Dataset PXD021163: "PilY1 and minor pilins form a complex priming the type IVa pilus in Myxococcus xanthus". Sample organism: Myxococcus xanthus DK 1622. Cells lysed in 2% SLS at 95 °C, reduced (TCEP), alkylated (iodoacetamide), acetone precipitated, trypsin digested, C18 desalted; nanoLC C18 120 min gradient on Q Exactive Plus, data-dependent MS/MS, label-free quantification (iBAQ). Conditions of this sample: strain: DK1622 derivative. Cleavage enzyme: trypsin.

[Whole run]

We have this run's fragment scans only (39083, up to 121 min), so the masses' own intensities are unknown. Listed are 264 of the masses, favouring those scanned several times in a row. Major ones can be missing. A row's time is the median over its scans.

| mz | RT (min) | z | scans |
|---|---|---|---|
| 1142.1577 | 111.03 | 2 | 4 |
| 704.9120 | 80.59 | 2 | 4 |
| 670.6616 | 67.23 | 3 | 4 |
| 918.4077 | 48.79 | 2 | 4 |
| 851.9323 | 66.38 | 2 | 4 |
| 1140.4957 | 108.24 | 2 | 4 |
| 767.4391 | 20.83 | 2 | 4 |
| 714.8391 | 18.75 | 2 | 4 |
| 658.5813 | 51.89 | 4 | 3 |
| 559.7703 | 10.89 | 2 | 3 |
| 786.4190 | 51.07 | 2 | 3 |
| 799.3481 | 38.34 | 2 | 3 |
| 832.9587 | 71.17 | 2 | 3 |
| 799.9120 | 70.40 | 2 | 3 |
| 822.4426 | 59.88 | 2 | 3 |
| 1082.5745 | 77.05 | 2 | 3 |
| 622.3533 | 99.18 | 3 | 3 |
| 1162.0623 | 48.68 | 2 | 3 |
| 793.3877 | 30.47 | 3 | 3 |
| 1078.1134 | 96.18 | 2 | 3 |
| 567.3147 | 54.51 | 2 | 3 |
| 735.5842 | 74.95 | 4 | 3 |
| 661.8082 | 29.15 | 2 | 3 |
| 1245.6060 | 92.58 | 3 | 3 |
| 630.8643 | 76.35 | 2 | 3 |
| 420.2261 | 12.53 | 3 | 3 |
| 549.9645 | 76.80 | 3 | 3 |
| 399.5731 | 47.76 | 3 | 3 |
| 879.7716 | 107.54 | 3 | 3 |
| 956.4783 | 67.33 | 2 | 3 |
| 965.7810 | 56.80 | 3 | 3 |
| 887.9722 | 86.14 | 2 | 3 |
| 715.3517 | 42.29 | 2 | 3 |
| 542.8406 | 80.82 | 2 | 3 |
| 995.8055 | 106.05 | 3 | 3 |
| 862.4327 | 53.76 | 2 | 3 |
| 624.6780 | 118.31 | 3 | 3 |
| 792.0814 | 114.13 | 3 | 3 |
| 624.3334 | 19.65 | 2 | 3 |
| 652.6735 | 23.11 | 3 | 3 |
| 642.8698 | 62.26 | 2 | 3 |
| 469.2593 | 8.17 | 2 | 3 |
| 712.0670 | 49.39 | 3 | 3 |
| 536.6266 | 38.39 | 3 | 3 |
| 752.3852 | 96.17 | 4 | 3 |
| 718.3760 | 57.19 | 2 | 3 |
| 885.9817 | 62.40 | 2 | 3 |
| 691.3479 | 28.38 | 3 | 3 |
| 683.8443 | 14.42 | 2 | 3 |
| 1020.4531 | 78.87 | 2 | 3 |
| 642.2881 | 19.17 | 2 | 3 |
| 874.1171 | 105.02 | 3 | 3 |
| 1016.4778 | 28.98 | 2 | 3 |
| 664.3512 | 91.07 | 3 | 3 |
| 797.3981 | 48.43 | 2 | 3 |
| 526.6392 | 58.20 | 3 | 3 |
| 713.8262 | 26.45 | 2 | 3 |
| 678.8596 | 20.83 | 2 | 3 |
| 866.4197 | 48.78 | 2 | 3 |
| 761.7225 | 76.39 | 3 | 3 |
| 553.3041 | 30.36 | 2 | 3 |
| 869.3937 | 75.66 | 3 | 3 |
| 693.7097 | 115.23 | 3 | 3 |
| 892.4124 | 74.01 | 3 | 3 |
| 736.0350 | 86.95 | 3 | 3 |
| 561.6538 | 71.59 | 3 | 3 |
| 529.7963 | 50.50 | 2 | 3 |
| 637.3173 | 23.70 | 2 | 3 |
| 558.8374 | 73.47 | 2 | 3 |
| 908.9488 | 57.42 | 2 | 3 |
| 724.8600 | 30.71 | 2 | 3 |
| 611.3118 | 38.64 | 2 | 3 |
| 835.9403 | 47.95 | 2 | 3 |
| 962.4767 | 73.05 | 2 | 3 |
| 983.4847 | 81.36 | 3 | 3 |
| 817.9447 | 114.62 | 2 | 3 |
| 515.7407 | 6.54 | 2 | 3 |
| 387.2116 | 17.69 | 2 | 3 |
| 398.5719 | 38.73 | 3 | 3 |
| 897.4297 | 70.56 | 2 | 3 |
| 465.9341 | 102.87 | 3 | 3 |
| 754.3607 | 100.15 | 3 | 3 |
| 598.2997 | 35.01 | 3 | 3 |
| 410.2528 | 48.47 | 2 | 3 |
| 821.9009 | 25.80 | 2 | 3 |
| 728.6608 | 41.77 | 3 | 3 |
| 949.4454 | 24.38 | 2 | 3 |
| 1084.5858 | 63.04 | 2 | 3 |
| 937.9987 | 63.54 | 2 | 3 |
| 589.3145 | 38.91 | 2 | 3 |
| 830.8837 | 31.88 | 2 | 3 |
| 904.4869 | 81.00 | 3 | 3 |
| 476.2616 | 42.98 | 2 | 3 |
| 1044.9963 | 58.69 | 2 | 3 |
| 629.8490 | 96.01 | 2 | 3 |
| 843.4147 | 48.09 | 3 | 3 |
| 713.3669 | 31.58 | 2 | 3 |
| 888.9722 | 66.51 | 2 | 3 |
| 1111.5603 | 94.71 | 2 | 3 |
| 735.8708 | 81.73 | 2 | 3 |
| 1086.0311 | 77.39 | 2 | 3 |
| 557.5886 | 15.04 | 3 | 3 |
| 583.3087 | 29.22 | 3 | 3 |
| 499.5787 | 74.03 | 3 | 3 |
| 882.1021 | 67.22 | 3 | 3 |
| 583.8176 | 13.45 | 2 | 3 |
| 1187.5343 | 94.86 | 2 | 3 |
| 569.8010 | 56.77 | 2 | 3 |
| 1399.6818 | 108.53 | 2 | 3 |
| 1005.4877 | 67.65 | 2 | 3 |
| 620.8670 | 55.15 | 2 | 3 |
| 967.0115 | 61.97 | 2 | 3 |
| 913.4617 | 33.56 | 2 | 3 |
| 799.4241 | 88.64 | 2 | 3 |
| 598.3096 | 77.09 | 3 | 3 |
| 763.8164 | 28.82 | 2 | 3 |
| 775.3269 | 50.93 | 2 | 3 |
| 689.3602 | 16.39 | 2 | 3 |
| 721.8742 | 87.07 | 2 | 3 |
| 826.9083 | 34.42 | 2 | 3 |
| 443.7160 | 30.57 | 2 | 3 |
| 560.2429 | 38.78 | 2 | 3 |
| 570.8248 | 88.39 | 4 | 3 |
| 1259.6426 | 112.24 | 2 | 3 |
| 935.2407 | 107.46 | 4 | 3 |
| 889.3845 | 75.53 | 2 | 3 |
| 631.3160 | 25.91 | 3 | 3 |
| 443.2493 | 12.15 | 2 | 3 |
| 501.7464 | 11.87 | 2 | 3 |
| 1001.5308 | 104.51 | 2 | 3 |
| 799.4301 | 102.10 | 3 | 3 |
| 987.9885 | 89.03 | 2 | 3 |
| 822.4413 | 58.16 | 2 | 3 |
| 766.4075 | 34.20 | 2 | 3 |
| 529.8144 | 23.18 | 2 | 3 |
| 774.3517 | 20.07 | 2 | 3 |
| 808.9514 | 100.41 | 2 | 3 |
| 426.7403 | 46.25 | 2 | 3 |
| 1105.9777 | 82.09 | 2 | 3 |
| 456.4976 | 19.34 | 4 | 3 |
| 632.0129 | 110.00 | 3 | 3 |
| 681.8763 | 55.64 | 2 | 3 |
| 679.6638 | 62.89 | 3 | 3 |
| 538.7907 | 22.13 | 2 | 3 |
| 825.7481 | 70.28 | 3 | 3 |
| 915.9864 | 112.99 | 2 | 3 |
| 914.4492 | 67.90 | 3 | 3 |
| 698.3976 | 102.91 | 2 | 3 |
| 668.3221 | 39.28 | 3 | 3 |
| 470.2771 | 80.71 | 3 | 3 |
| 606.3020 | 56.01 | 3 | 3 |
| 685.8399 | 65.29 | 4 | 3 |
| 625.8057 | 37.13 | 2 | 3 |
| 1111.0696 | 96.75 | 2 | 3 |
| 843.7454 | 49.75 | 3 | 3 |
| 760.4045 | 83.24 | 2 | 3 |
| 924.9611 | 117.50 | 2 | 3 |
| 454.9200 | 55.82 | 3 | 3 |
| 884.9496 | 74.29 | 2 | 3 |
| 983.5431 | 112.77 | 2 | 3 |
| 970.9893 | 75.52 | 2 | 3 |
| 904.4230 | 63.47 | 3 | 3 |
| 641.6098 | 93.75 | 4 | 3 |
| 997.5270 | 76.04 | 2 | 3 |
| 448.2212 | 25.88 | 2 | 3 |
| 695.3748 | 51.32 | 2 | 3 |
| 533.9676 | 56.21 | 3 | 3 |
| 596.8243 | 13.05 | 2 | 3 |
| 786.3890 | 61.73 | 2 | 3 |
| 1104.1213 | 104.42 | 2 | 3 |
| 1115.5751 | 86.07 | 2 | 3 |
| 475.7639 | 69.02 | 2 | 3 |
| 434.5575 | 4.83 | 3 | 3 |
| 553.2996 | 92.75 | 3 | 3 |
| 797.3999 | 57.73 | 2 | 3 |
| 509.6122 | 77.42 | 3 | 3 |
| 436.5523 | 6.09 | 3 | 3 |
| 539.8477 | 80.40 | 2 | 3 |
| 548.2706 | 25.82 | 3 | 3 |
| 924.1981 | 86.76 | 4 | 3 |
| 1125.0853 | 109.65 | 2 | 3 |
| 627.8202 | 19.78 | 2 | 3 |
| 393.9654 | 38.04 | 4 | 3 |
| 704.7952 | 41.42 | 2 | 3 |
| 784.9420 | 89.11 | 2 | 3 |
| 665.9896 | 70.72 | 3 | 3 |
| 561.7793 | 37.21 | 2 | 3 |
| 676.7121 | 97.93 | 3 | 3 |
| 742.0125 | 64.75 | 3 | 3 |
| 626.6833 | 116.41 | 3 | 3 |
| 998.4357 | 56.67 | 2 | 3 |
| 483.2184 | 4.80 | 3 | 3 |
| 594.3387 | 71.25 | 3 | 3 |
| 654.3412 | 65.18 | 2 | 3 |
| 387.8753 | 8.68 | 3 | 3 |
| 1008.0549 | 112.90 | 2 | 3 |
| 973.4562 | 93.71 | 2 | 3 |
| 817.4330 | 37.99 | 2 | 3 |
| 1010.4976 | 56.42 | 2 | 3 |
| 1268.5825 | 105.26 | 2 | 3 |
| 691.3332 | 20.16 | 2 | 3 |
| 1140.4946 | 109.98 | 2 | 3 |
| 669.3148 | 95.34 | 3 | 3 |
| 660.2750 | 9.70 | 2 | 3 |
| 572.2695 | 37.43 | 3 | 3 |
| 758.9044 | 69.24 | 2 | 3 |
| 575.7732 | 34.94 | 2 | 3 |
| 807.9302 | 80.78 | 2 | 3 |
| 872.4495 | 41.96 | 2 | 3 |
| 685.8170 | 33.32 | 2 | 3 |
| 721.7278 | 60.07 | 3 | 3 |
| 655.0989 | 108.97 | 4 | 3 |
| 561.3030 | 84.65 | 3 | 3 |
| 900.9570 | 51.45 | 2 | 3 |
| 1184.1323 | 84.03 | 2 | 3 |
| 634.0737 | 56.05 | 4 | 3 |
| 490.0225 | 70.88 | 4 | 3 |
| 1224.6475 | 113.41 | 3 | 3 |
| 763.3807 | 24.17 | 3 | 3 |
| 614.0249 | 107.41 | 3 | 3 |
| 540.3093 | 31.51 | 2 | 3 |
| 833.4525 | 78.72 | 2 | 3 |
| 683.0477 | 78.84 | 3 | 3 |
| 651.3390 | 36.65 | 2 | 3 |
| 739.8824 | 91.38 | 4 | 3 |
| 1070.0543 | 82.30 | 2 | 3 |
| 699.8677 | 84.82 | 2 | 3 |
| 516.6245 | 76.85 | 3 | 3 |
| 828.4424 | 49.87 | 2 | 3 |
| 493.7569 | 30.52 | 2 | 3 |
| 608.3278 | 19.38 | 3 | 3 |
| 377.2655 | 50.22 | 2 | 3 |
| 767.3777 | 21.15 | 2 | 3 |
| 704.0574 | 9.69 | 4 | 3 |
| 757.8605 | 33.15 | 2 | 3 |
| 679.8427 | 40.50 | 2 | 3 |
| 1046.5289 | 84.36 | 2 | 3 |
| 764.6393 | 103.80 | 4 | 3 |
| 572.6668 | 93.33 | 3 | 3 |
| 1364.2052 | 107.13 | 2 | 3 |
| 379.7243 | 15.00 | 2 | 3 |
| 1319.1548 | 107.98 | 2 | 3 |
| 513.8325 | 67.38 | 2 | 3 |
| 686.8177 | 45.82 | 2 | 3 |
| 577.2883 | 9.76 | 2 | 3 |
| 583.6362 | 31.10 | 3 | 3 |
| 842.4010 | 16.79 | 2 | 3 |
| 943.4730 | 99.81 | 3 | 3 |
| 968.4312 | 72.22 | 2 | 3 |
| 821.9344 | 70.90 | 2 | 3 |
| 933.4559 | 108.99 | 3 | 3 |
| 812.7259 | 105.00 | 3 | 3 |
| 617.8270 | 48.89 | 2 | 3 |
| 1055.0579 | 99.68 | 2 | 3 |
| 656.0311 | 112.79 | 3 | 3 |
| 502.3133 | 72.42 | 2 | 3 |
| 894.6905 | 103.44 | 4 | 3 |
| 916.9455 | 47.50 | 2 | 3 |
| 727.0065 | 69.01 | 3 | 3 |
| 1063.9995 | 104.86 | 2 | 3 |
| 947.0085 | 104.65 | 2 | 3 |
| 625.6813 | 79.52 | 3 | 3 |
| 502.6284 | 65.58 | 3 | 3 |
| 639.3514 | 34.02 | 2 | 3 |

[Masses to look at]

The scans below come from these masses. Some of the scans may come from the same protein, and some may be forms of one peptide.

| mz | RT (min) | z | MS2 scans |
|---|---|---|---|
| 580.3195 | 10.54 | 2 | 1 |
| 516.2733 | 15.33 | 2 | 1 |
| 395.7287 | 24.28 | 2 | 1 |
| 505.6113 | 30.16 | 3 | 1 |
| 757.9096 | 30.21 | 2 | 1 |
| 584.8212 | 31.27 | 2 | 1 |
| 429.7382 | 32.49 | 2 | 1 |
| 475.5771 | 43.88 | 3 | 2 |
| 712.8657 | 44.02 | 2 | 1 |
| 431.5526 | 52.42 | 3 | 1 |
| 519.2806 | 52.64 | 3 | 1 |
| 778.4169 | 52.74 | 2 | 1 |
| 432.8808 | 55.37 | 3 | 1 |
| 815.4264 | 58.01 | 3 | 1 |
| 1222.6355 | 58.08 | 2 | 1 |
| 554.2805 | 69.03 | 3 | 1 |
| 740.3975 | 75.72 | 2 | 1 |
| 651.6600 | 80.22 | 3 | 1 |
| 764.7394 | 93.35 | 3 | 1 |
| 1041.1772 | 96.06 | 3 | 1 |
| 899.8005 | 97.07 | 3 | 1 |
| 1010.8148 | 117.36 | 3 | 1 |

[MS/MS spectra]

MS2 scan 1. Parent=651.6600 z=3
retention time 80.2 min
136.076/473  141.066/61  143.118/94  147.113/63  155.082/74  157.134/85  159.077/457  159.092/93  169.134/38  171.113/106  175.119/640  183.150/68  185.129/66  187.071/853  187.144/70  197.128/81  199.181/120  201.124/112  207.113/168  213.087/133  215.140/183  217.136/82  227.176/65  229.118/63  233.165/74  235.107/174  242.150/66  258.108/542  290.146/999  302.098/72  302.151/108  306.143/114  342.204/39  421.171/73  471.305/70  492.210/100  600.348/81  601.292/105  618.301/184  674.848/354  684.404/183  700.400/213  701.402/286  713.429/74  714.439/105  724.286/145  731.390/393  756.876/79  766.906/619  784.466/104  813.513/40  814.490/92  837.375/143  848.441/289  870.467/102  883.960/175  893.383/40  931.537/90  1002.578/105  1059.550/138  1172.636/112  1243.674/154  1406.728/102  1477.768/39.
Annotated peaks: 175.12 (y(1)) | 290.15 (y(2)) | 601.29 (y(5)) | 618.30 (y(10)^2) | 674.85 (y(11)^2) | 731.39 (y(12)^2) | 766.91 (y(13)^2) | 848.44 (y(14)^2) | 883.96 (y(15)^2) | 187.07 (b(2)) | 258.11 (b(3)) | 421.17 (b(4)) | 492.21 (b(5)) | 159.08 (a(2)) | 157.13 (int(AI-CO)) | 169.13 (int(PV-CO)) | 185.13 (int(AI)) | 197.13 (int(PV)) | 199.18 (int(II-CO)) | 201.12 (int(IS)) | 207.11 (int(AY-CO)) | 227.18 (int(II)) | 229.12 (int(EV)) | 235.11 (int(AY)) | 306.14 (int(AAY)) | 136.08 (imm Y)
Putative peptide: DAAYAIISEVYRPVDDR
Confidence: confident
Runners-up: none
Apparently also in the isolation window: HDLDQDIIAFALEKPAR (3+), giving 471.31 (y(4)) | 600.35 (y(5)) | 713.43 (y(6)) | 724.29 (b(6)) | 784.47 (y(7)) | 837.38 (b(7)) | 931.54 (y(8)) | 1002.58 (y(9))

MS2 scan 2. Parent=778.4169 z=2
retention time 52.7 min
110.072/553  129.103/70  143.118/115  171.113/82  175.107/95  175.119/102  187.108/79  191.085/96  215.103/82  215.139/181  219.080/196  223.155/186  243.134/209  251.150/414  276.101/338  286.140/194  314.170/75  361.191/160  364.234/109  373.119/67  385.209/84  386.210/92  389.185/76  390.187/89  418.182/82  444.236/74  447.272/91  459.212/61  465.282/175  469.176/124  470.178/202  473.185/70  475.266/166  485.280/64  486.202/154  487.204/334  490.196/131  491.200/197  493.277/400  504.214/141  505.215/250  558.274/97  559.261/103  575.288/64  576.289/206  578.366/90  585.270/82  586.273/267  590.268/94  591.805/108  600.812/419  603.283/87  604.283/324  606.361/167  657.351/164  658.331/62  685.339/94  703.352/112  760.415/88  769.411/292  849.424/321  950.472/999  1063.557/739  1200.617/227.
Annotated peaks: 175.12 (y(1)) | 849.42 (y(8)) | 950.47 (y(9)) | 1063.56 (y(10)) | 1200.62 (y(11)) | 600.81 (y(11)^2) | 657.35 (y(12)^2) | 243.13 (b(2)) | 493.28 (b(4)) | 606.36 (b(5)) | 703.35 (y(6)-H2O) | 591.81 (y(11)-H2O^2) | 475.27 (b(4)-H2O) | 215.14 (a(2)) | 465.28 (a(4)) | 578.37 (a(5)) | 769.41 (parent-H2O^2) | 187.11 (int(SV)) | 223.16 (int(LH-CO)) | 251.15 (int(LH)) | 364.23 (int(ILH)) | 110.07 (imm H)
Putative peptide: EILHLTAGC(+57.02)SVISR
Confidence: fairly confident
Runners-up: none

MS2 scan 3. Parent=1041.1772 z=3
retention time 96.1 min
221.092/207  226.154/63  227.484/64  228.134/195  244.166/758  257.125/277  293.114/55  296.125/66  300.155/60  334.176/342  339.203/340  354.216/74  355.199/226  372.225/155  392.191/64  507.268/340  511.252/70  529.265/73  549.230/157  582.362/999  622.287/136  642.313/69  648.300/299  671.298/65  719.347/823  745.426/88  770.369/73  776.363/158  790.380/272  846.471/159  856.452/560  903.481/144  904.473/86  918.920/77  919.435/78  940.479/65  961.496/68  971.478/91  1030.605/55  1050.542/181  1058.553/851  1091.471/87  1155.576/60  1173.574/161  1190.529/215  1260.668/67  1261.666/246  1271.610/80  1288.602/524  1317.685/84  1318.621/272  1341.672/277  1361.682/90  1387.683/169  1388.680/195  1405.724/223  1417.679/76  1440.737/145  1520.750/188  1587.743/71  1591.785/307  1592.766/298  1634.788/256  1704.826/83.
Annotated peaks: 244.17 (y(2)) | 372.23 (y(3)) | 582.36 (y(5)) | 745.43 (y(6)) | 846.47 (y(7)) | 961.50 (y(8)) | 1058.55 (y(9)) | 1173.57 (y(10)) | 1288.60 (y(11)) | 1387.68 (y(12)) | 1591.79 (y(14)) | 1704.83 (y(15)) | 257.13 (b(3)) | 549.23 (b(5)) | 648.30 (b(6)) | 776.36 (b(7)) | 1091.47 (b(10)) | 1190.53 (b(11)) | 1417.68 (b(13)) | 1587.74 (b(15)) | 226.15 (y(2)-H2O) | 354.22 (y(3)-H2O) | 355.20 (y(3)-NH3) | 1155.58 (y(10)-H2O) | 228.13 (int(VQ)) | 293.11 (int(YE)) | 339.20 (int(PIQ)) | 1388.68 (y(12) M+1)
Putative peptide: GQAYEVQADEVQVLGFVDDPDTYPIQPK
Confidence: confident
Runners-up: none

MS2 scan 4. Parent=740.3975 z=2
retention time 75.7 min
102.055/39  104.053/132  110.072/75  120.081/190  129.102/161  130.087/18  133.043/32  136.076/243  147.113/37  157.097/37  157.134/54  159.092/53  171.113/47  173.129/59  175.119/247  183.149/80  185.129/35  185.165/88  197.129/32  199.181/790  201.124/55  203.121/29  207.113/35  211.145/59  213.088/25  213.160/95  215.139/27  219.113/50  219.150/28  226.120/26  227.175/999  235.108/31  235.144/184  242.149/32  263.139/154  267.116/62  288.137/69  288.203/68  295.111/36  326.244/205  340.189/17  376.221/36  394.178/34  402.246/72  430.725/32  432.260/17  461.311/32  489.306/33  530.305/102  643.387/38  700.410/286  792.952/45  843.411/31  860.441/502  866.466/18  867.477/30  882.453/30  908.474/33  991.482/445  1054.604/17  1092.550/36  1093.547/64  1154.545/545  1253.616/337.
Annotated peaks: 175.12 (y(1)) | 288.20 (y(2)) | 402.25 (y(3)) | 530.31 (y(4)) | 643.39 (y(5)) | 700.41 (y(6)) | 860.44 (y(7)) | 430.73 (y(7)^2) | 991.48 (y(8)) | 1154.55 (y(9)) | 1253.62 (y(10)) | 227.18 (b(2)) | 326.24 (b(3)) | 489.31 (b(4)) | 843.41 (y(7)-NH3) | 199.18 (a(2)) | 461.31 (a(4)) | 171.11 (int(GL)) | 185.17 (int(IV-CO)) | 213.16 (int(IV)) | 235.14 (int(VY-CO)) | 242.15 (int(LQ)) | 263.14 (int(VY)) | 267.12 (int(YM-CO)) | 295.11 (int(YM)) | 376.22 (int(IVY)) | 394.18 (int(VYM)) | 104.05 (imm M) | 133.04 (imm C(cam)) | 136.08 (imm Y)
Putative peptide: LIVYMC(+57.02)GLQNIR
Confidence: confident
Runners-up: none

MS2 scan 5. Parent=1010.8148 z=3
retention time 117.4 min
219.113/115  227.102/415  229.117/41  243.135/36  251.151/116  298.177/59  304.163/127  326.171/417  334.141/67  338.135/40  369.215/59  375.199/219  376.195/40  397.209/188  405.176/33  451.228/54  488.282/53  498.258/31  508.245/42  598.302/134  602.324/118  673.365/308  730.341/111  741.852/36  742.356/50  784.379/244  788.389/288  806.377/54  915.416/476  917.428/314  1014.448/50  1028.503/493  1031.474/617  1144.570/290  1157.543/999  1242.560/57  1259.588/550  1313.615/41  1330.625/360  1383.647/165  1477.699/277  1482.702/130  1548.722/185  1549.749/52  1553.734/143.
Annotated peaks: 304.16 (y(2)) | 375.20 (y(3)) | 488.28 (y(4)) | 602.32 (y(5)) | 673.37 (y(6)) | 788.39 (y(7)) | 917.43 (y(8)) | 1031.47 (y(9)) | 1144.57 (y(10)) | 1259.59 (y(11)) | 1330.63 (y(12)) | 1477.70 (y(13)) | 1548.72 (y(14)) | 251.15 (b(2)) | 451.23 (b(4)) | 598.30 (b(5)) | 784.38 (b(6)) | 915.42 (b(7)) | 1028.50 (b(8)) | 1157.54 (b(9)) | 1383.65 (b(11)) | 1482.70 (b(12)) | 741.85 (b(12)^2) | 1553.73 (b(13)) | 1014.45 (y(9)-NH3) | 1242.56 (y(11)-NH3) | 1313.62 (y(12)-NH3) | 730.34 (y(13)-H2O^2) | 219.11 (int(AF)) | 227.10 (int(EP)) | 229.12 (int(EV)) | 243.14 (int(IE)) | 326.17 (int(PEV)) | 334.14 (int(FAD)) | 397.21 (int(PEVA)) | 405.18 (int(AFAD)) | 742.36 (b(12)^2 M+1)
Putative peptide: HLAEFWMIEPEVAFADLNEDANLAER
Confidence: confident
Runners-up: none

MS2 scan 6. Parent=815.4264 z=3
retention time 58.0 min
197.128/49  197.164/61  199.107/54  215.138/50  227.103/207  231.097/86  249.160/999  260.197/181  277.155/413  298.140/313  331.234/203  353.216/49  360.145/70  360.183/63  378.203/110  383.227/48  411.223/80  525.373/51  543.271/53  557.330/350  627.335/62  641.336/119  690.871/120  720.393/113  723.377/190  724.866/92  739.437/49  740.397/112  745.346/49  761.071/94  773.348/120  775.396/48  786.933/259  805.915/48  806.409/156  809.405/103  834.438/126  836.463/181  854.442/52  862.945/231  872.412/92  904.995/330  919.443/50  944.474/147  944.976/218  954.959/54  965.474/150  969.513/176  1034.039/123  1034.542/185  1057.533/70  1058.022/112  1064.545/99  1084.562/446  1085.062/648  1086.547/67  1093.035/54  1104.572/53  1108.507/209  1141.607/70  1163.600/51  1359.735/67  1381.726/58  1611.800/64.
Annotated peaks: 260.20 (y(2)) | 331.23 (y(3)) | 557.33 (y(5)) | 720.39 (y(6)) | 834.44 (y(7)) | 965.47 (y(8)) | 1064.55 (y(9)) | 1163.60 (y(10)) | 1359.74 (y(12)) | 786.93 (y(14)^2) | 836.46 (y(15)^2) | 905.00 (y(16)^2) | 969.51 (y(17)^2) | 1034.04 (y(18)^2) | 1084.56 (y(19)^2) | 723.38 (y(19)^3) | 761.07 (y(20)^3) | 277.16 (b(2)) | 378.20 (b(3)) | 773.35 (b(6)) | 872.41 (b(7)) | 543.27 (b(9)^2) | 641.34 (b(11)^2) | 690.87 (b(12)^2) | 740.40 (b(13)^2) | 805.92 (b(14)^2) | 862.95 (b(15)^2) | 944.47 (b(16)^2) | 1057.53 (b(18)^2) | 1093.04 (b(19)^2) | 249.16 (a(2)) | 197.13 (int(PV)) | 199.11 (int(PE-CO)) | 215.14 (int(LT)) | 227.10 (int(PE)) | 231.10 (int(TE)) | 298.14 (int(PEA)) | 411.22 (int(PEAI)) | 944.98 (b(16)^2 M+1) | 1034.54 (y(18)^2 M+1) | 1085.06 (y(19)^2 M+1)
Putative peptide: YLTEEHVGRPVVVMNYPEAIK
Confidence: confident
Runners-up: none

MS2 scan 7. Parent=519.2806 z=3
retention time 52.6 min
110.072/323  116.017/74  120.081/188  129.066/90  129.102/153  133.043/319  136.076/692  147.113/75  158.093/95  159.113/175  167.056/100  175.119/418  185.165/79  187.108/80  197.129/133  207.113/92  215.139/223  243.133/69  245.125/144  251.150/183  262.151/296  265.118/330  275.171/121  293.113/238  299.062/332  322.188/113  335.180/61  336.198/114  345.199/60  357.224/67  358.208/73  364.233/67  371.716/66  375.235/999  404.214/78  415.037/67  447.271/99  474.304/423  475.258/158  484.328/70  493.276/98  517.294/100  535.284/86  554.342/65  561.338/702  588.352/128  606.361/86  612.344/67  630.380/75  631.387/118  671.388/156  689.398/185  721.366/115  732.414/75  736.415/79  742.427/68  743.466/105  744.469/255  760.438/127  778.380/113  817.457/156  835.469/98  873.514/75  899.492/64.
Same neutral mass as scan 2, at another charge and at about the same time. Shared peaks include that scan's b(2), b(4), b(5) and y(1).
Annotated peaks: 175.12 (y(1)) | 262.15 (y(2)) | 375.24 (y(3)) | 474.30 (y(4)) | 561.34 (y(5)) | 721.37 (y(6)) | 243.13 (b(2)) | 493.28 (b(4)) | 606.36 (b(5)) | 835.47 (b(8)) | 158.09 (y(1)-NH3) | 245.13 (y(2)-NH3) | 357.22 (y(3)-H2O) | 358.21 (y(3)-NH3) | 588.35 (b(5)-H2O) | 689.40 (b(6)-H2O) | 345.20 (b(6)-H2O^2) | 760.44 (b(7)-H2O) | 817.46 (b(8)-H2O) | 215.14 (a(2)) | 129.07 (int(AG)) | 159.11 (int(SV-CO)) | 187.11 (int(SV)) | 251.15 (int(LH)) | 364.23 (int(ILH)) | 110.07 (imm H) | 133.04 (imm C(cam))
Putative peptide: EILHLTAGC(+57.02)SVISR
Confidence: confident
Runners-up: none

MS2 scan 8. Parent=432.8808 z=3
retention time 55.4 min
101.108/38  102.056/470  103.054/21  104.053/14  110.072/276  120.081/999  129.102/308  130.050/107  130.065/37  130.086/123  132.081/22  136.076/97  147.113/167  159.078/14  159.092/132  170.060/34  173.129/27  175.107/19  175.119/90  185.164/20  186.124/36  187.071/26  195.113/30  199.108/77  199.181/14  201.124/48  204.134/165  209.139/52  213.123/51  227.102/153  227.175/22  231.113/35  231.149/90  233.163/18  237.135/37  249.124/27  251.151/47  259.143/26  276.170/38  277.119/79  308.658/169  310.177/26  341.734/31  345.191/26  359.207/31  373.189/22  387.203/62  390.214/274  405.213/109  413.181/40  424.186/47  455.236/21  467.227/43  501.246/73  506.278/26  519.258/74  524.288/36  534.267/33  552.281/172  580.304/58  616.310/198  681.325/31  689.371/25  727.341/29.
Annotated peaks: 147.11 (y(1)) | 204.13 (y(2)) | 390.21 (y(3)) | 519.26 (y(4)) | 616.31 (y(5)) | 308.66 (y(5)^2) | 276.17 (b(2)) | 405.21 (b(3)) | 552.28 (b(4)) | 681.33 (b(5)) | 129.10 (y(1)-H2O) | 130.09 (y(1)-NH3) | 186.12 (y(2)-H2O) | 373.19 (y(3)-NH3) | 501.25 (y(4)-H2O) | 727.34 (y(6)-H2O) | 259.14 (b(2)-NH3) | 387.20 (b(3)-H2O) | 534.27 (b(4)-H2O) | 101.11 (a(1)) | 524.29 (a(4)) | 199.11 (int(EP-CO)) | 227.10 (int(EP)) | 249.12 (int(FE-CO)) | 277.12 (int(FE)) | 413.18 (int(PEW)) | 424.19 (int(FEF)) | 102.06 (imm E) | 120.08 (imm F) | 159.09 (imm W)
Putative peptide: KFEFEPEWGK
Confidence: confident
Runners-up: none

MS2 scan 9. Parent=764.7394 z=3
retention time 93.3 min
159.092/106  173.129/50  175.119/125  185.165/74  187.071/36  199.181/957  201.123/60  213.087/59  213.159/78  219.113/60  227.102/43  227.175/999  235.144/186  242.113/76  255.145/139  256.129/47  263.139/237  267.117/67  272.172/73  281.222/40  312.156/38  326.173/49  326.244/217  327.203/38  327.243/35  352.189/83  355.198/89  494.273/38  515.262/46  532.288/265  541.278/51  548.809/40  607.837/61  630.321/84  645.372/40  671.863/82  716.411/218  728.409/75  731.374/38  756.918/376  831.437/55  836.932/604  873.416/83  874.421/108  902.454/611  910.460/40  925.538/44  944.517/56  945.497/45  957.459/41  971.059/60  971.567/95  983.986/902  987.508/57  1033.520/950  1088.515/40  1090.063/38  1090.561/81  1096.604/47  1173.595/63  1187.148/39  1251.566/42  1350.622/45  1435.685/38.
Against scan 4, this peptide measures about 812.42 Da heavier. Recurring here: that scan's b(2), b(3) and y(1). Moved by the same mass, divided by the ion's charge: that scan's y(7)^2 to 836.93 (y(14)^2 here).
Annotated peaks: 175.12 (y(1)) | 272.17 (y(2)) | 532.29 (y(4)) | 645.37 (y(5)) | 716.41 (y(6)) | 831.44 (y(7)) | 494.27 (y(8)^2) | 607.84 (y(10)^2) | 671.86 (y(11)^2) | 728.41 (y(12)^2) | 756.92 (y(13)^2) | 836.93 (y(14)^2) | 902.45 (y(15)^2) | 983.99 (y(16)^2) | 1033.52 (y(17)^2) | 1090.06 (y(18)^2) | 227.18 (b(2)) | 326.24 (b(3)) | 255.15 (y(2)-NH3) | 515.26 (y(4)-NH3) | 199.18 (a(2)) | 185.17 (int(IV-CO)) | 187.07 (int(DA)) | 213.16 (int(IV)) | 235.14 (int(VY-CO)) | 263.14 (int(VY)) | 1090.56 (y(18)^2 M+1)
Putative peptide: LIVYMC(+57.02)GLQNIRDAIPYPR
Confidence: confident
Runners-up: none

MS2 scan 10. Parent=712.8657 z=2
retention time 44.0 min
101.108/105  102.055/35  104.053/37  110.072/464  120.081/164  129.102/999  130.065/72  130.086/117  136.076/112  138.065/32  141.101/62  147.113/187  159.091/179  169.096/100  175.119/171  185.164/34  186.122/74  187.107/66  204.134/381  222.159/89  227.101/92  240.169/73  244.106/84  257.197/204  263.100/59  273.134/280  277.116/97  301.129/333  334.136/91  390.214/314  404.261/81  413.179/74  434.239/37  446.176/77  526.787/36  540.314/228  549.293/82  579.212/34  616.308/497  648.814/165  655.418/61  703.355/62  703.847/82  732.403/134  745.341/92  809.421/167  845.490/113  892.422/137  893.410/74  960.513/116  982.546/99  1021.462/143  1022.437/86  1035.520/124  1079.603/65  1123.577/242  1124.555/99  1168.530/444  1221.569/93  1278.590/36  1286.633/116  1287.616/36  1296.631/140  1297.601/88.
Against scan 8, the neutral mass is about 128.10 Da heavier. The peaks in common include scan 8's y(1), y(2), y(3) and y(5). Moved by the same mass: that scan's b(2) to 404.26 (b(3) here), b(5) to 809.42 (b(6) here).
Annotated peaks: 147.11 (y(1)) | 204.13 (y(2)) | 390.21 (y(3)) | 616.31 (y(5)) | 745.34 (y(6)) | 892.42 (y(7)) | 1021.46 (y(8)) | 1168.53 (y(9)) | 1296.63 (y(10)) | 648.81 (y(10)^2) | 257.20 (b(2)) | 404.26 (b(3)) | 809.42 (b(6)) | 1035.52 (b(8)) | 129.10 (y(1)-H2O) | 130.09 (y(1)-NH3) | 186.12 (y(2)-H2O) | 187.11 (y(2)-NH3) | 240.17 (b(2)-NH3) | 101.11 (a(1)) | 227.10 (int(EP)) | 244.11 (int(WG)) | 277.12 (int(FE)) | 413.18 (int(PEW)) | 102.06 (imm E) | 120.08 (imm F) | 159.09 (imm W)
Putative peptide: KKFEFEPEWGK
Confidence: confident
Runners-up: none

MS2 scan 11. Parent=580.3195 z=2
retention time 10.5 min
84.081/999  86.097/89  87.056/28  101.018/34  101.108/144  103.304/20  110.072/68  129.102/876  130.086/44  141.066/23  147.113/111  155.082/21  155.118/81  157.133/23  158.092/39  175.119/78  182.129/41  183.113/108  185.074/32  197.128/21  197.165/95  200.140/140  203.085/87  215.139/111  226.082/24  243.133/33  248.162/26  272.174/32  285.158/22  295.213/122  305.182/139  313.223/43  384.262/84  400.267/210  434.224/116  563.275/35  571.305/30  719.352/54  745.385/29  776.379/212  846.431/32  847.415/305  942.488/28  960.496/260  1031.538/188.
Annotated peaks: 147.11 (y(1)) | 248.16 (y(2)) | 305.18 (y(3)) | 434.22 (y(4)) | 563.28 (y(5)) | 719.35 (y(7)) | 776.38 (y(8)) | 847.42 (y(9)) | 960.50 (y(10)) | 1031.54 (y(11)) | 200.14 (b(2)) | 313.22 (b(3)) | 384.26 (b(4)) | 129.10 (y(1)-H2O) | 130.09 (y(1)-NH3) | 942.49 (y(10)-H2O) | 182.13 (b(2)-H2O) | 183.11 (b(2)-NH3) | 295.21 (b(3)-H2O) | 101.11 (a(1)) | 285.16 (int(AGGV)) | 84.08 (imm K-NH3) | 86.10 (imm L/I)
Putative peptide: KALAGGVEEGTK
Confidence: confident
Runners-up: none

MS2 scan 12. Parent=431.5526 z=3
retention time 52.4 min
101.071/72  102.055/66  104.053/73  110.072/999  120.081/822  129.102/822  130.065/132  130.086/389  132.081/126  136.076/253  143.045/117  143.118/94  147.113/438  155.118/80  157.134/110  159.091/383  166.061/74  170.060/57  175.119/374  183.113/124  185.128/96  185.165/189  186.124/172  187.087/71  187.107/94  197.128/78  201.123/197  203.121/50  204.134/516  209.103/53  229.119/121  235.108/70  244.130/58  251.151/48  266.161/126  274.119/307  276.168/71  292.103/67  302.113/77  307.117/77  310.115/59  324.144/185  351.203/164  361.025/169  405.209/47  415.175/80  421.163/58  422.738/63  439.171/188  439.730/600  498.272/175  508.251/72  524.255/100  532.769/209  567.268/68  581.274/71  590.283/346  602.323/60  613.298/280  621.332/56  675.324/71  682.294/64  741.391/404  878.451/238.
Annotated peaks: 147.11 (y(1)) | 204.13 (y(2)) | 351.20 (y(3)) | 498.27 (y(4)) | 613.30 (y(5)) | 741.39 (y(6)) | 878.45 (y(7)) | 439.73 (y(7)^2) | 532.77 (y(8)^2) | 590.28 (y(9)^2) | 229.12 (b(2)) | 129.10 (y(1)-H2O) | 130.09 (y(1)-NH3) | 186.12 (y(2)-H2O) | 187.11 (y(2)-NH3) | 524.26 (y(8)-NH3^2) | 581.27 (y(9)-H2O^2) | 201.12 (a(2)) | 244.13 (int(KD)) | 266.16 (int(HK)) | 274.12 (int(DW-CO)) | 302.11 (int(DW)) | 324.14 (int(WH)) | 439.17 (int(DWH)) | 567.27 (int(DWHK)) | 110.07 (imm H) | 120.08 (imm F) | 159.09 (imm W)
Putative peptide: IDWHKDFFGK
Confidence: confident
Runners-up: none

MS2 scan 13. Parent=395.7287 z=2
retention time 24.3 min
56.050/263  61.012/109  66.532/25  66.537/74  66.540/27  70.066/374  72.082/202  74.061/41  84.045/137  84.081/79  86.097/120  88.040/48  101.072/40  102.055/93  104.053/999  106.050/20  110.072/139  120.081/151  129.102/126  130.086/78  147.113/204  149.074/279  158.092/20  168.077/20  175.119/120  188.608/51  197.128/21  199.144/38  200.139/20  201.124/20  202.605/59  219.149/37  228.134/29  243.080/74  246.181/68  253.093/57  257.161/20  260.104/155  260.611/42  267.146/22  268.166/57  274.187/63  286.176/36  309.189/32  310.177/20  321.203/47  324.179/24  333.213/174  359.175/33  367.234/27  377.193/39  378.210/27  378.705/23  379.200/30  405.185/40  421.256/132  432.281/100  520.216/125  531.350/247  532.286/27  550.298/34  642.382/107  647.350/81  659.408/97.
Annotated peaks: 147.11 (y(1)) | 246.18 (y(2)) | 333.21 (y(3)) | 432.28 (y(4)) | 531.35 (y(5)) | 659.41 (y(6)) | 260.10 (b(2)) | 359.18 (b(3)) | 129.10 (y(1)-H2O) | 130.09 (y(1)-NH3) | 642.38 (y(6)-NH3) | 321.20 (y(6)-H2O^2) | 243.08 (b(2)-NH3) | 199.14 (int(VV)) | 200.14 (int(QV-CO)) | 228.13 (int(QV)) | 268.17 (int(VVS-H2O)) | 286.18 (int(VVS)) | 72.08 (imm V) | 84.05 (imm Q-NH3) | 84.08 (imm K-NH3) | 101.07 (imm Q) | 104.05 (imm M)
Putative peptide: MQVVSVK
Confidence: confident
Runners-up: none

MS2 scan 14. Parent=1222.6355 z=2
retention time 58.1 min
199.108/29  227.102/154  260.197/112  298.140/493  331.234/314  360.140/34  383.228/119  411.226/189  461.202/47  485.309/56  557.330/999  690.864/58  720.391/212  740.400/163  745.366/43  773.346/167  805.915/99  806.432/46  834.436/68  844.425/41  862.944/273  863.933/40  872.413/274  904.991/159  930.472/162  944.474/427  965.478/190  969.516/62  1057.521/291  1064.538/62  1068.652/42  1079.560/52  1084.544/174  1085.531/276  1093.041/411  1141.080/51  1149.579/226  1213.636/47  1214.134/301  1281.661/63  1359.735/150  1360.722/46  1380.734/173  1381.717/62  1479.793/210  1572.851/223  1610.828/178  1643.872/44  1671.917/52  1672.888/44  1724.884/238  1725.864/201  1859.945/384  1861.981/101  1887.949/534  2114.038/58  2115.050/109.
Same neutral mass as scan 6, at another charge and at about the same time. Shared peaks include that scan's y(6), y(7), y(8), y(9), y(12), y(16)^2, y(17)^2 and y(19)^2.
Annotated peaks: 260.20 (y(2)) | 331.23 (y(3)) | 557.33 (y(5)) | 720.39 (y(6)) | 834.44 (y(7)) | 965.48 (y(8)) | 1064.54 (y(9)) | 1359.74 (y(12)) | 1572.85 (y(14)) | 1671.92 (y(15)) | 904.99 (y(16)^2) | 969.52 (y(17)^2) | 1084.54 (y(19)^2) | 773.35 (b(6)) | 872.41 (b(7)) | 1085.53 (b(9)) | 1281.66 (b(11)) | 1380.73 (b(12)) | 690.86 (b(12)^2) | 1479.79 (b(13)) | 740.40 (b(13)^2) | 1610.83 (b(14)) | 805.92 (b(14)^2) | 1724.88 (b(15)) | 862.94 (b(15)^2) | 1887.95 (b(16)) | 944.47 (b(16)^2) | 2114.04 (b(18)) | 1057.52 (b(18)^2) | 1093.04 (b(19)^2) | 1149.58 (b(20)^2) | 1141.08 (b(20)-NH3^2) | 844.43 (a(7)) | 1859.95 (a(16)) | 1213.64 (parent-H2O^2) | 1214.13 (parent-NH3^2) | 199.11 (int(PE-CO)) | 227.10 (int(PE)) | 298.14 (int(PEA)) | 360.14 (int(TEE)) | 411.23 (int(PEAI)) | 461.20 (int(YPEA)) | 2115.05 (b(18) M+1)
Putative peptide: YLTEEHVGRPVVVMNYPEAIK
Confidence: confident
Runners-up: none

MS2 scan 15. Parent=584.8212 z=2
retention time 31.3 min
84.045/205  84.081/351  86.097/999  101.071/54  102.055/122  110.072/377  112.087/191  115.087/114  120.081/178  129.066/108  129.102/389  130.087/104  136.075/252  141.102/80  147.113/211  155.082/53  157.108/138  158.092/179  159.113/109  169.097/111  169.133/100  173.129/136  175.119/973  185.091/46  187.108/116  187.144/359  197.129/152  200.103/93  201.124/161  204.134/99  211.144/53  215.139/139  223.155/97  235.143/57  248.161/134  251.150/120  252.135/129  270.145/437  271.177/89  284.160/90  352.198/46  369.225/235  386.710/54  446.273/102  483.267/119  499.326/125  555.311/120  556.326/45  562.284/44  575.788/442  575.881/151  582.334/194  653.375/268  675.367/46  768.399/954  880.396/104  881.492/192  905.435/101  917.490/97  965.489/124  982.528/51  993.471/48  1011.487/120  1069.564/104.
Annotated peaks: 175.12 (y(1)) | 369.23 (y(3)) | 483.27 (y(4)) | 582.33 (y(5)) | 653.38 (y(6)) | 768.40 (y(7)) | 881.49 (y(8)) | 982.53 (y(9)) | 1069.56 (y(10)) | 187.11 (b(2)) | 157.11 (y(1)-H2O) | 158.09 (y(1)-NH3) | 352.20 (y(3)-NH3) | 169.10 (b(2)-H2O) | 270.15 (b(3)-H2O) | 159.11 (a(2)) | 187.14 (int(TL-CO)) | 197.13 (int(TL-H2O)) | 215.14 (int(TL)) | 86.10 (imm L/I) | 112.09 (imm R-NH3)
Putative peptide: VSTLDAVNPPR
Confidence: confident
Runners-up: none

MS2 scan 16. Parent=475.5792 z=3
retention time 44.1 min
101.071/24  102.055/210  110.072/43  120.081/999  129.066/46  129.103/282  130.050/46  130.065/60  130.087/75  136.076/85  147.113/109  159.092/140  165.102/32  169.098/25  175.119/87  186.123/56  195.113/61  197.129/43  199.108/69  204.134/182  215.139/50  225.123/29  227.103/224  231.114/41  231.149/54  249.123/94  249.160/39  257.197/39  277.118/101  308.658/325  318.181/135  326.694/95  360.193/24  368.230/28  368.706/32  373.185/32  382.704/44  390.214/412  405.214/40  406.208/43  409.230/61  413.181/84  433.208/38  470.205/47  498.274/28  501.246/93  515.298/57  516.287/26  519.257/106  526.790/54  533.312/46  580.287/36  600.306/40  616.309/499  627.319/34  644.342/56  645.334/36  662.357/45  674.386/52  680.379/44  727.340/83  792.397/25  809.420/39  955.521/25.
The same neutral mass as scan 10, at another charge and at about the same time. Recurring here: that scan's b(2), b(6), y(1), y(2), y(3) and y(5).
Annotated peaks: 147.11 (y(1)) | 204.13 (y(2)) | 390.21 (y(3)) | 519.26 (y(4)) | 616.31 (y(5)) | 308.66 (y(5)^2) | 257.20 (b(2)) | 129.10 (b(2)^2) | 533.31 (b(4)) | 680.38 (b(5)) | 809.42 (b(6)) | 405.21 (b(6)^2) | 130.09 (y(1)-NH3) | 186.12 (y(2)-H2O) | 501.25 (y(4)-H2O) | 727.34 (y(6)-H2O) | 515.30 (b(4)-H2O) | 516.29 (b(4)-NH3) | 792.40 (b(6)-NH3) | 199.11 (int(EP-CO)) | 227.10 (int(EP)) | 249.12 (int(FE-CO)) | 277.12 (int(FE)) | 413.18 (int(PEW)) | 470.21 (int(PEWG)) | 102.06 (imm E) | 120.08 (imm F) | 159.09 (imm W)
Putative peptide: KKFEFEPEWGK
Confidence: confident
Runners-up: none

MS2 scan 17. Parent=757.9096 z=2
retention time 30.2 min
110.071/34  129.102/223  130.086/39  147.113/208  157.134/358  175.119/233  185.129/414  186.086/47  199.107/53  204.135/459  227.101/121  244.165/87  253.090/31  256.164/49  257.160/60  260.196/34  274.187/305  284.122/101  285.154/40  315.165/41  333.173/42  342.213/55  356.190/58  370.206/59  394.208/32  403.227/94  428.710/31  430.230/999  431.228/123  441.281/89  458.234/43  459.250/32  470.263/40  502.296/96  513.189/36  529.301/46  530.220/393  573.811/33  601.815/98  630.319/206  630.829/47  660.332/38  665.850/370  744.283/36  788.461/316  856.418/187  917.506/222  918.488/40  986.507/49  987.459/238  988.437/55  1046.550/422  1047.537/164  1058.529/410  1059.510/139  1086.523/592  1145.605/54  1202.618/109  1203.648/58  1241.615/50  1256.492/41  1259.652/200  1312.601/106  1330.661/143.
Annotated peaks: 175.12 (y(1)) | 274.19 (y(2)) | 403.23 (y(3)) | 502.30 (y(4)) | 788.46 (y(7)) | 917.51 (y(8)) | 459.25 (y(8)^2) | 1046.55 (y(9)) | 1145.61 (y(10)) | 1202.62 (y(11)) | 601.82 (y(11)^2) | 1259.65 (y(12)) | 630.32 (y(12)^2) | 665.85 (y(13)^2) | 185.13 (b(2)) | 256.16 (b(3)) | 370.21 (b(5)) | 1241.62 (b(13)) | 257.16 (y(2)-NH3) | 157.13 (a(2)) | 342.21 (a(5)) | 186.09 (int(AGG)) | 285.15 (int(AGGV))
Putative peptide: ALAGGVEEGTKVEVR
Confidence: confident
Runners-up: none

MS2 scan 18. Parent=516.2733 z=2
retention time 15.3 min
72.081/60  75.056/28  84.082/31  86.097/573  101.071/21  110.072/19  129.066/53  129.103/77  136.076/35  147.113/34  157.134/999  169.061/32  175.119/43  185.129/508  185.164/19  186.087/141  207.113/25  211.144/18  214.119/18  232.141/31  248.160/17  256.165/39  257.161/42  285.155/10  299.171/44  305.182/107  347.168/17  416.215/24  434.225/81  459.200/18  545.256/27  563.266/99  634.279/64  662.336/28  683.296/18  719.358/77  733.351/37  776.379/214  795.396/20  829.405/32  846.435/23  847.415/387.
Compared with scan 11, the neutral mass is about 128.09 Da lighter. The peaks in common include that scan's y(1), y(2), y(3), y(4), y(5), y(7), y(8) and y(9). Moved by the same mass: scan 11's b(3) to 185.13 (b(2) here), b(4) to 256.17 (b(3) here).
Annotated peaks: 147.11 (y(1)) | 248.16 (y(2)) | 305.18 (y(3)) | 434.23 (y(4)) | 563.27 (y(5)) | 662.34 (y(6)) | 719.36 (y(7)) | 776.38 (y(8)) | 847.42 (y(9)) | 185.13 (b(2)) | 256.17 (b(3)) | 129.10 (y(1)-H2O) | 416.22 (y(4)-H2O) | 545.26 (y(5)-H2O) | 829.41 (y(9)-H2O) | 157.13 (a(2)) | 101.07 (int(AG-CO)) | 129.07 (int(AG)) | 186.09 (int(AGG)) | 214.12 (int(GGV)) | 285.16 (int(AGGV)) | 299.17 (int(LAGG)) | 72.08 (imm V) | 84.08 (imm K-NH3) | 86.10 (imm L/I)
Putative peptide: ALAGGVEEGTK
Confidence: confident
Runners-up: none

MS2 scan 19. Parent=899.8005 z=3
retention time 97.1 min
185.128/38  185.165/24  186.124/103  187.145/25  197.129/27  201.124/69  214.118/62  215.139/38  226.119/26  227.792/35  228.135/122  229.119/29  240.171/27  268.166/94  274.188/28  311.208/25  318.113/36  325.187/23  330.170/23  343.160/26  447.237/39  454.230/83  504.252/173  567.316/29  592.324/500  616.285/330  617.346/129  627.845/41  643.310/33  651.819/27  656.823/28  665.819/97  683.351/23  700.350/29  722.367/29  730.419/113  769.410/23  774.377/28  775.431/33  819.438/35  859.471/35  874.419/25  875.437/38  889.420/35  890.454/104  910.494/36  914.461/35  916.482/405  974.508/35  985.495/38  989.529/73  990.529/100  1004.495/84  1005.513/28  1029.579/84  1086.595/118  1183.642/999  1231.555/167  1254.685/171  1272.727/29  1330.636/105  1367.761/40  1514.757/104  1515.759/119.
Annotated peaks: 447.24 (y(4)) | 504.25 (y(5)) | 617.35 (y(6)) | 730.42 (y(7)) | 859.47 (y(8)) | 916.48 (y(9)) | 1029.58 (y(10)) | 1086.60 (y(11)) | 1183.64 (y(12)) | 592.32 (y(12)^2) | 1254.69 (y(13)) | 627.85 (y(13)^2) | 1367.76 (y(14)) | 228.14 (b(2)) | 343.16 (b(3)) | 643.31 (b(6)) | 914.46 (b(9)) | 985.50 (b(10)) | 1231.56 (b(12)) | 616.29 (b(12)^2) | 1330.64 (b(13)) | 665.82 (b(13)^2) | 722.37 (b(14)^2) | 1514.76 (b(15)) | 656.82 (b(13)-H2O^2) | 185.13 (int(LA)) | 186.12 (int(GK)) | 201.12 (int(TV)) | 226.12 (int(APG)) | 268.17 (int(PGI)) | 318.11 (int(AMD)) | 325.19 (int(PGIG)) | 454.23 (int(PGIGE)) | 567.32 (int(PGIGEI)) | 1515.76 (b(15) M+1)
Putative peptide: LNDDGKTVAAMDVLAPGIGEIIGGSQR
Confidence: tentative
Runners-up: INDDGKTVAAMDVLAPGIGEIIGGSQR, tentative
The I/L forms fit the peaks equally well.

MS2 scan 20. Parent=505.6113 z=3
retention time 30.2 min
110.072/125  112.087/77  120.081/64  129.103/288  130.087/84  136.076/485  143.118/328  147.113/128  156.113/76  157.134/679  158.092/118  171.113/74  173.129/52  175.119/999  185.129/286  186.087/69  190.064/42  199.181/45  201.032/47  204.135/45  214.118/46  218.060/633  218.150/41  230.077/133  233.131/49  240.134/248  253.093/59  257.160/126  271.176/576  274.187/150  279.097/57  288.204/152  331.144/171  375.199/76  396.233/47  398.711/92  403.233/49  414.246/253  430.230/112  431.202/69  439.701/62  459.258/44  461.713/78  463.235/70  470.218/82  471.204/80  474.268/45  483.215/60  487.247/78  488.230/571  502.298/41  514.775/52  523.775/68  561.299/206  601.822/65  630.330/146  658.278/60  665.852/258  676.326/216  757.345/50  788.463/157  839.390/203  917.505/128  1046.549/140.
Same neutral mass as scan 17, at another charge and at about the same time. Recurring here: that scan's y(4), y(7), y(8), y(8)^2, y(9), y(11)^2, y(12)^2 and y(13)^2.
Annotated peaks: 175.12 (y(1)) | 274.19 (y(2)) | 403.23 (y(3)) | 502.30 (y(4)) | 788.46 (y(7)) | 917.51 (y(8)) | 459.26 (y(8)^2) | 1046.55 (y(9)) | 523.78 (y(9)^2) | 601.82 (y(11)^2) | 630.33 (y(12)^2) | 665.85 (y(13)^2) | 185.13 (b(2)) | 158.09 (y(1)-NH3) | 257.16 (y(2)-NH3) | 514.78 (y(9)-H2O^2) | 157.13 (a(2)) | 186.09 (int(AGG)) | 214.12 (int(GGV)) | 112.09 (imm R-NH3)
Putative peptide: ALAGGVEEGTKVEVR
Confidence: confident
Runners-up: none

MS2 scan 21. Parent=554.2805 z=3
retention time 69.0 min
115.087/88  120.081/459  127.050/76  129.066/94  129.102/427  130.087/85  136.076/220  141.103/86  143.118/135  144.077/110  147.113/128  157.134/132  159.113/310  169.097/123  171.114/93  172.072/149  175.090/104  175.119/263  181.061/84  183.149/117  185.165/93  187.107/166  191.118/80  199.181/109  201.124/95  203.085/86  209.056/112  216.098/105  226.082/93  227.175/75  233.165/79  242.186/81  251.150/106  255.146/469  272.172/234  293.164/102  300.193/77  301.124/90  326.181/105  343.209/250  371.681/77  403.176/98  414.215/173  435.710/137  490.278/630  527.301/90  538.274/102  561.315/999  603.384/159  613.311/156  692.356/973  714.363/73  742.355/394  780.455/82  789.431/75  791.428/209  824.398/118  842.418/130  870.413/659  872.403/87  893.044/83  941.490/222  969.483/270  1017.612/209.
Annotated peaks: 175.12 (y(1)) | 272.17 (y(2)) | 343.21 (y(3)) | 490.28 (y(4)) | 561.32 (y(5)) | 692.36 (y(6)) | 791.43 (y(7)) | 403.18 (b(3)) | 613.31 (b(5)) | 742.36 (b(6)) | 371.68 (b(6)^2) | 870.41 (b(7)) | 435.71 (b(7)^2) | 969.48 (b(8)) | 255.15 (y(2)-NH3) | 326.18 (y(3)-NH3) | 714.36 (a(6)) | 842.42 (a(7)) | 941.49 (a(8)) | 141.10 (int(AP-CO)) | 169.10 (int(AP)) | 175.09 (int(MA-CO)) | 203.09 (int(MA)) | 120.08 (imm F)
Putative peptide: MDRPIEQVMAFAPR
Confidence: confident
Runners-up: none

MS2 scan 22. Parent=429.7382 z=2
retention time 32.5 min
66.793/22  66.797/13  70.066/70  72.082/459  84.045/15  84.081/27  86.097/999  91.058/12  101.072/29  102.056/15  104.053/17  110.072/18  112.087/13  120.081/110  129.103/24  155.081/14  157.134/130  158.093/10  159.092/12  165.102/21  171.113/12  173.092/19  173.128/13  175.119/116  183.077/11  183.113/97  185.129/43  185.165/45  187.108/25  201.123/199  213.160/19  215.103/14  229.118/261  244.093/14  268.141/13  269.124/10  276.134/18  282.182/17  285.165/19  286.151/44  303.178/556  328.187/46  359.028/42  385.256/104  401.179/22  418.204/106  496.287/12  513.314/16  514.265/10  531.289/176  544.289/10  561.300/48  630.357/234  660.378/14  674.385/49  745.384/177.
Annotated peaks: 175.12 (y(1)) | 303.18 (y(2)) | 418.20 (y(3)) | 531.29 (y(4)) | 630.36 (y(5)) | 745.38 (y(6)) | 229.12 (b(2)) | 328.19 (b(3)) | 158.09 (y(1)-NH3) | 285.17 (y(2)-H2O) | 286.15 (y(2)-NH3) | 401.18 (y(3)-NH3) | 514.27 (y(4)-NH3) | 201.12 (a(2)) | 185.17 (int(VL-CO)) | 187.11 (int(DV-CO)) | 213.16 (int(VL)) | 215.10 (int(DV)) | 244.09 (int(DQ)) | 72.08 (imm V) | 84.05 (imm Q-NH3) | 86.10 (imm L/I) | 101.07 (imm Q) | 112.09 (imm R-NH3)
Putative peptide: LDVLDQR
Confidence: confident
Runners-up: none

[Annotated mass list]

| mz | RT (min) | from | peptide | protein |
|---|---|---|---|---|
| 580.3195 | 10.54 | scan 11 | KALAGGVEEGTK | asnS |
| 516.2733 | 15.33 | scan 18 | ALAGGVEEGTK | asnS |
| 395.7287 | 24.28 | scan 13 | MQVVSVK | asnS |
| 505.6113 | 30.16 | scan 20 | ALAGGVEEGTKVEVR | asnS |
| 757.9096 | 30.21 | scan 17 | ALAGGVEEGTKVEVR | asnS |
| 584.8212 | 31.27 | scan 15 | VSTLDAVNPPR | asnS |
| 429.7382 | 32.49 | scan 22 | LDVLDQR | asnS |
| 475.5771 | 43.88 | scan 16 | KKFEFEPEWGK | asnS |
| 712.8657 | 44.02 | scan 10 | KKFEFEPEWGK | asnS |
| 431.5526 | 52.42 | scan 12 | IDWHKDFFGK | asnS |
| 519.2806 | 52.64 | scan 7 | EILHLTAGC(+57.02)SVISR | asnS |
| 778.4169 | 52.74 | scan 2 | EILHLTAGC(+57.02)SVISR | asnS |
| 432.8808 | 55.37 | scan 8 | KFEFEPEWGK | asnS |
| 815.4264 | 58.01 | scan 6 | YLTEEHVGRPVVVMNYPEAIK | asnS |
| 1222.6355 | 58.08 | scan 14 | YLTEEHVGRPVVVMNYPEAIK | asnS |
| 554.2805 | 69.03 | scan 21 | MDRPIEQVMAFAPR | Thiaminase-2/PQQC domain-containing protein (Q1CXK0) |
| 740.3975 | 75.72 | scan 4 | LIVYMC(+57.02)GLQNIR | asnS |
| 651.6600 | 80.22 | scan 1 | DAAYAIISEVYRPVDDR | Thiaminase-2/PQQC domain-containing protein (Q1CXK0) |
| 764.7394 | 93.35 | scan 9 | LIVYMC(+57.02)GLQNIRDAIPYPR | asnS |
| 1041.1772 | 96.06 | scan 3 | GQAYEVQADEVQVLGFVDDPDTYPIQPK | asnS |
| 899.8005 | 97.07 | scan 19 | LNDDGKTVAAMDVLAPGIGEIIGGSQR (I or L uncertain) | asnS |
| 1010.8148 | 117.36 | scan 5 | HLAEFWMIEPEVAFADLNEDANLAER | asnS |

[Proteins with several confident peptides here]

- Scans 1 and 21: 2 peptides of Thiaminase-2/PQQC domain-containing protein (MXAN_6756, Q1CXK0). These scans cover residues 62-75 and 144-160 of its 297 residues.
- Scans 2, 3, 4, 5, 6, 7, 8, 9, 10, 11, 12, 13, 14, 15, 16, 17, 18, 19, 20 and 22: 16 peptides of Asparagine--tRNA ligase (asnS, Q1DA04). These scans cover residues 1-23, 64-77, 87-114, 179-189, 195-204, 243-268, 325-335, 344-364, 370-396, 400-406 and 441-459 of its 466 residues.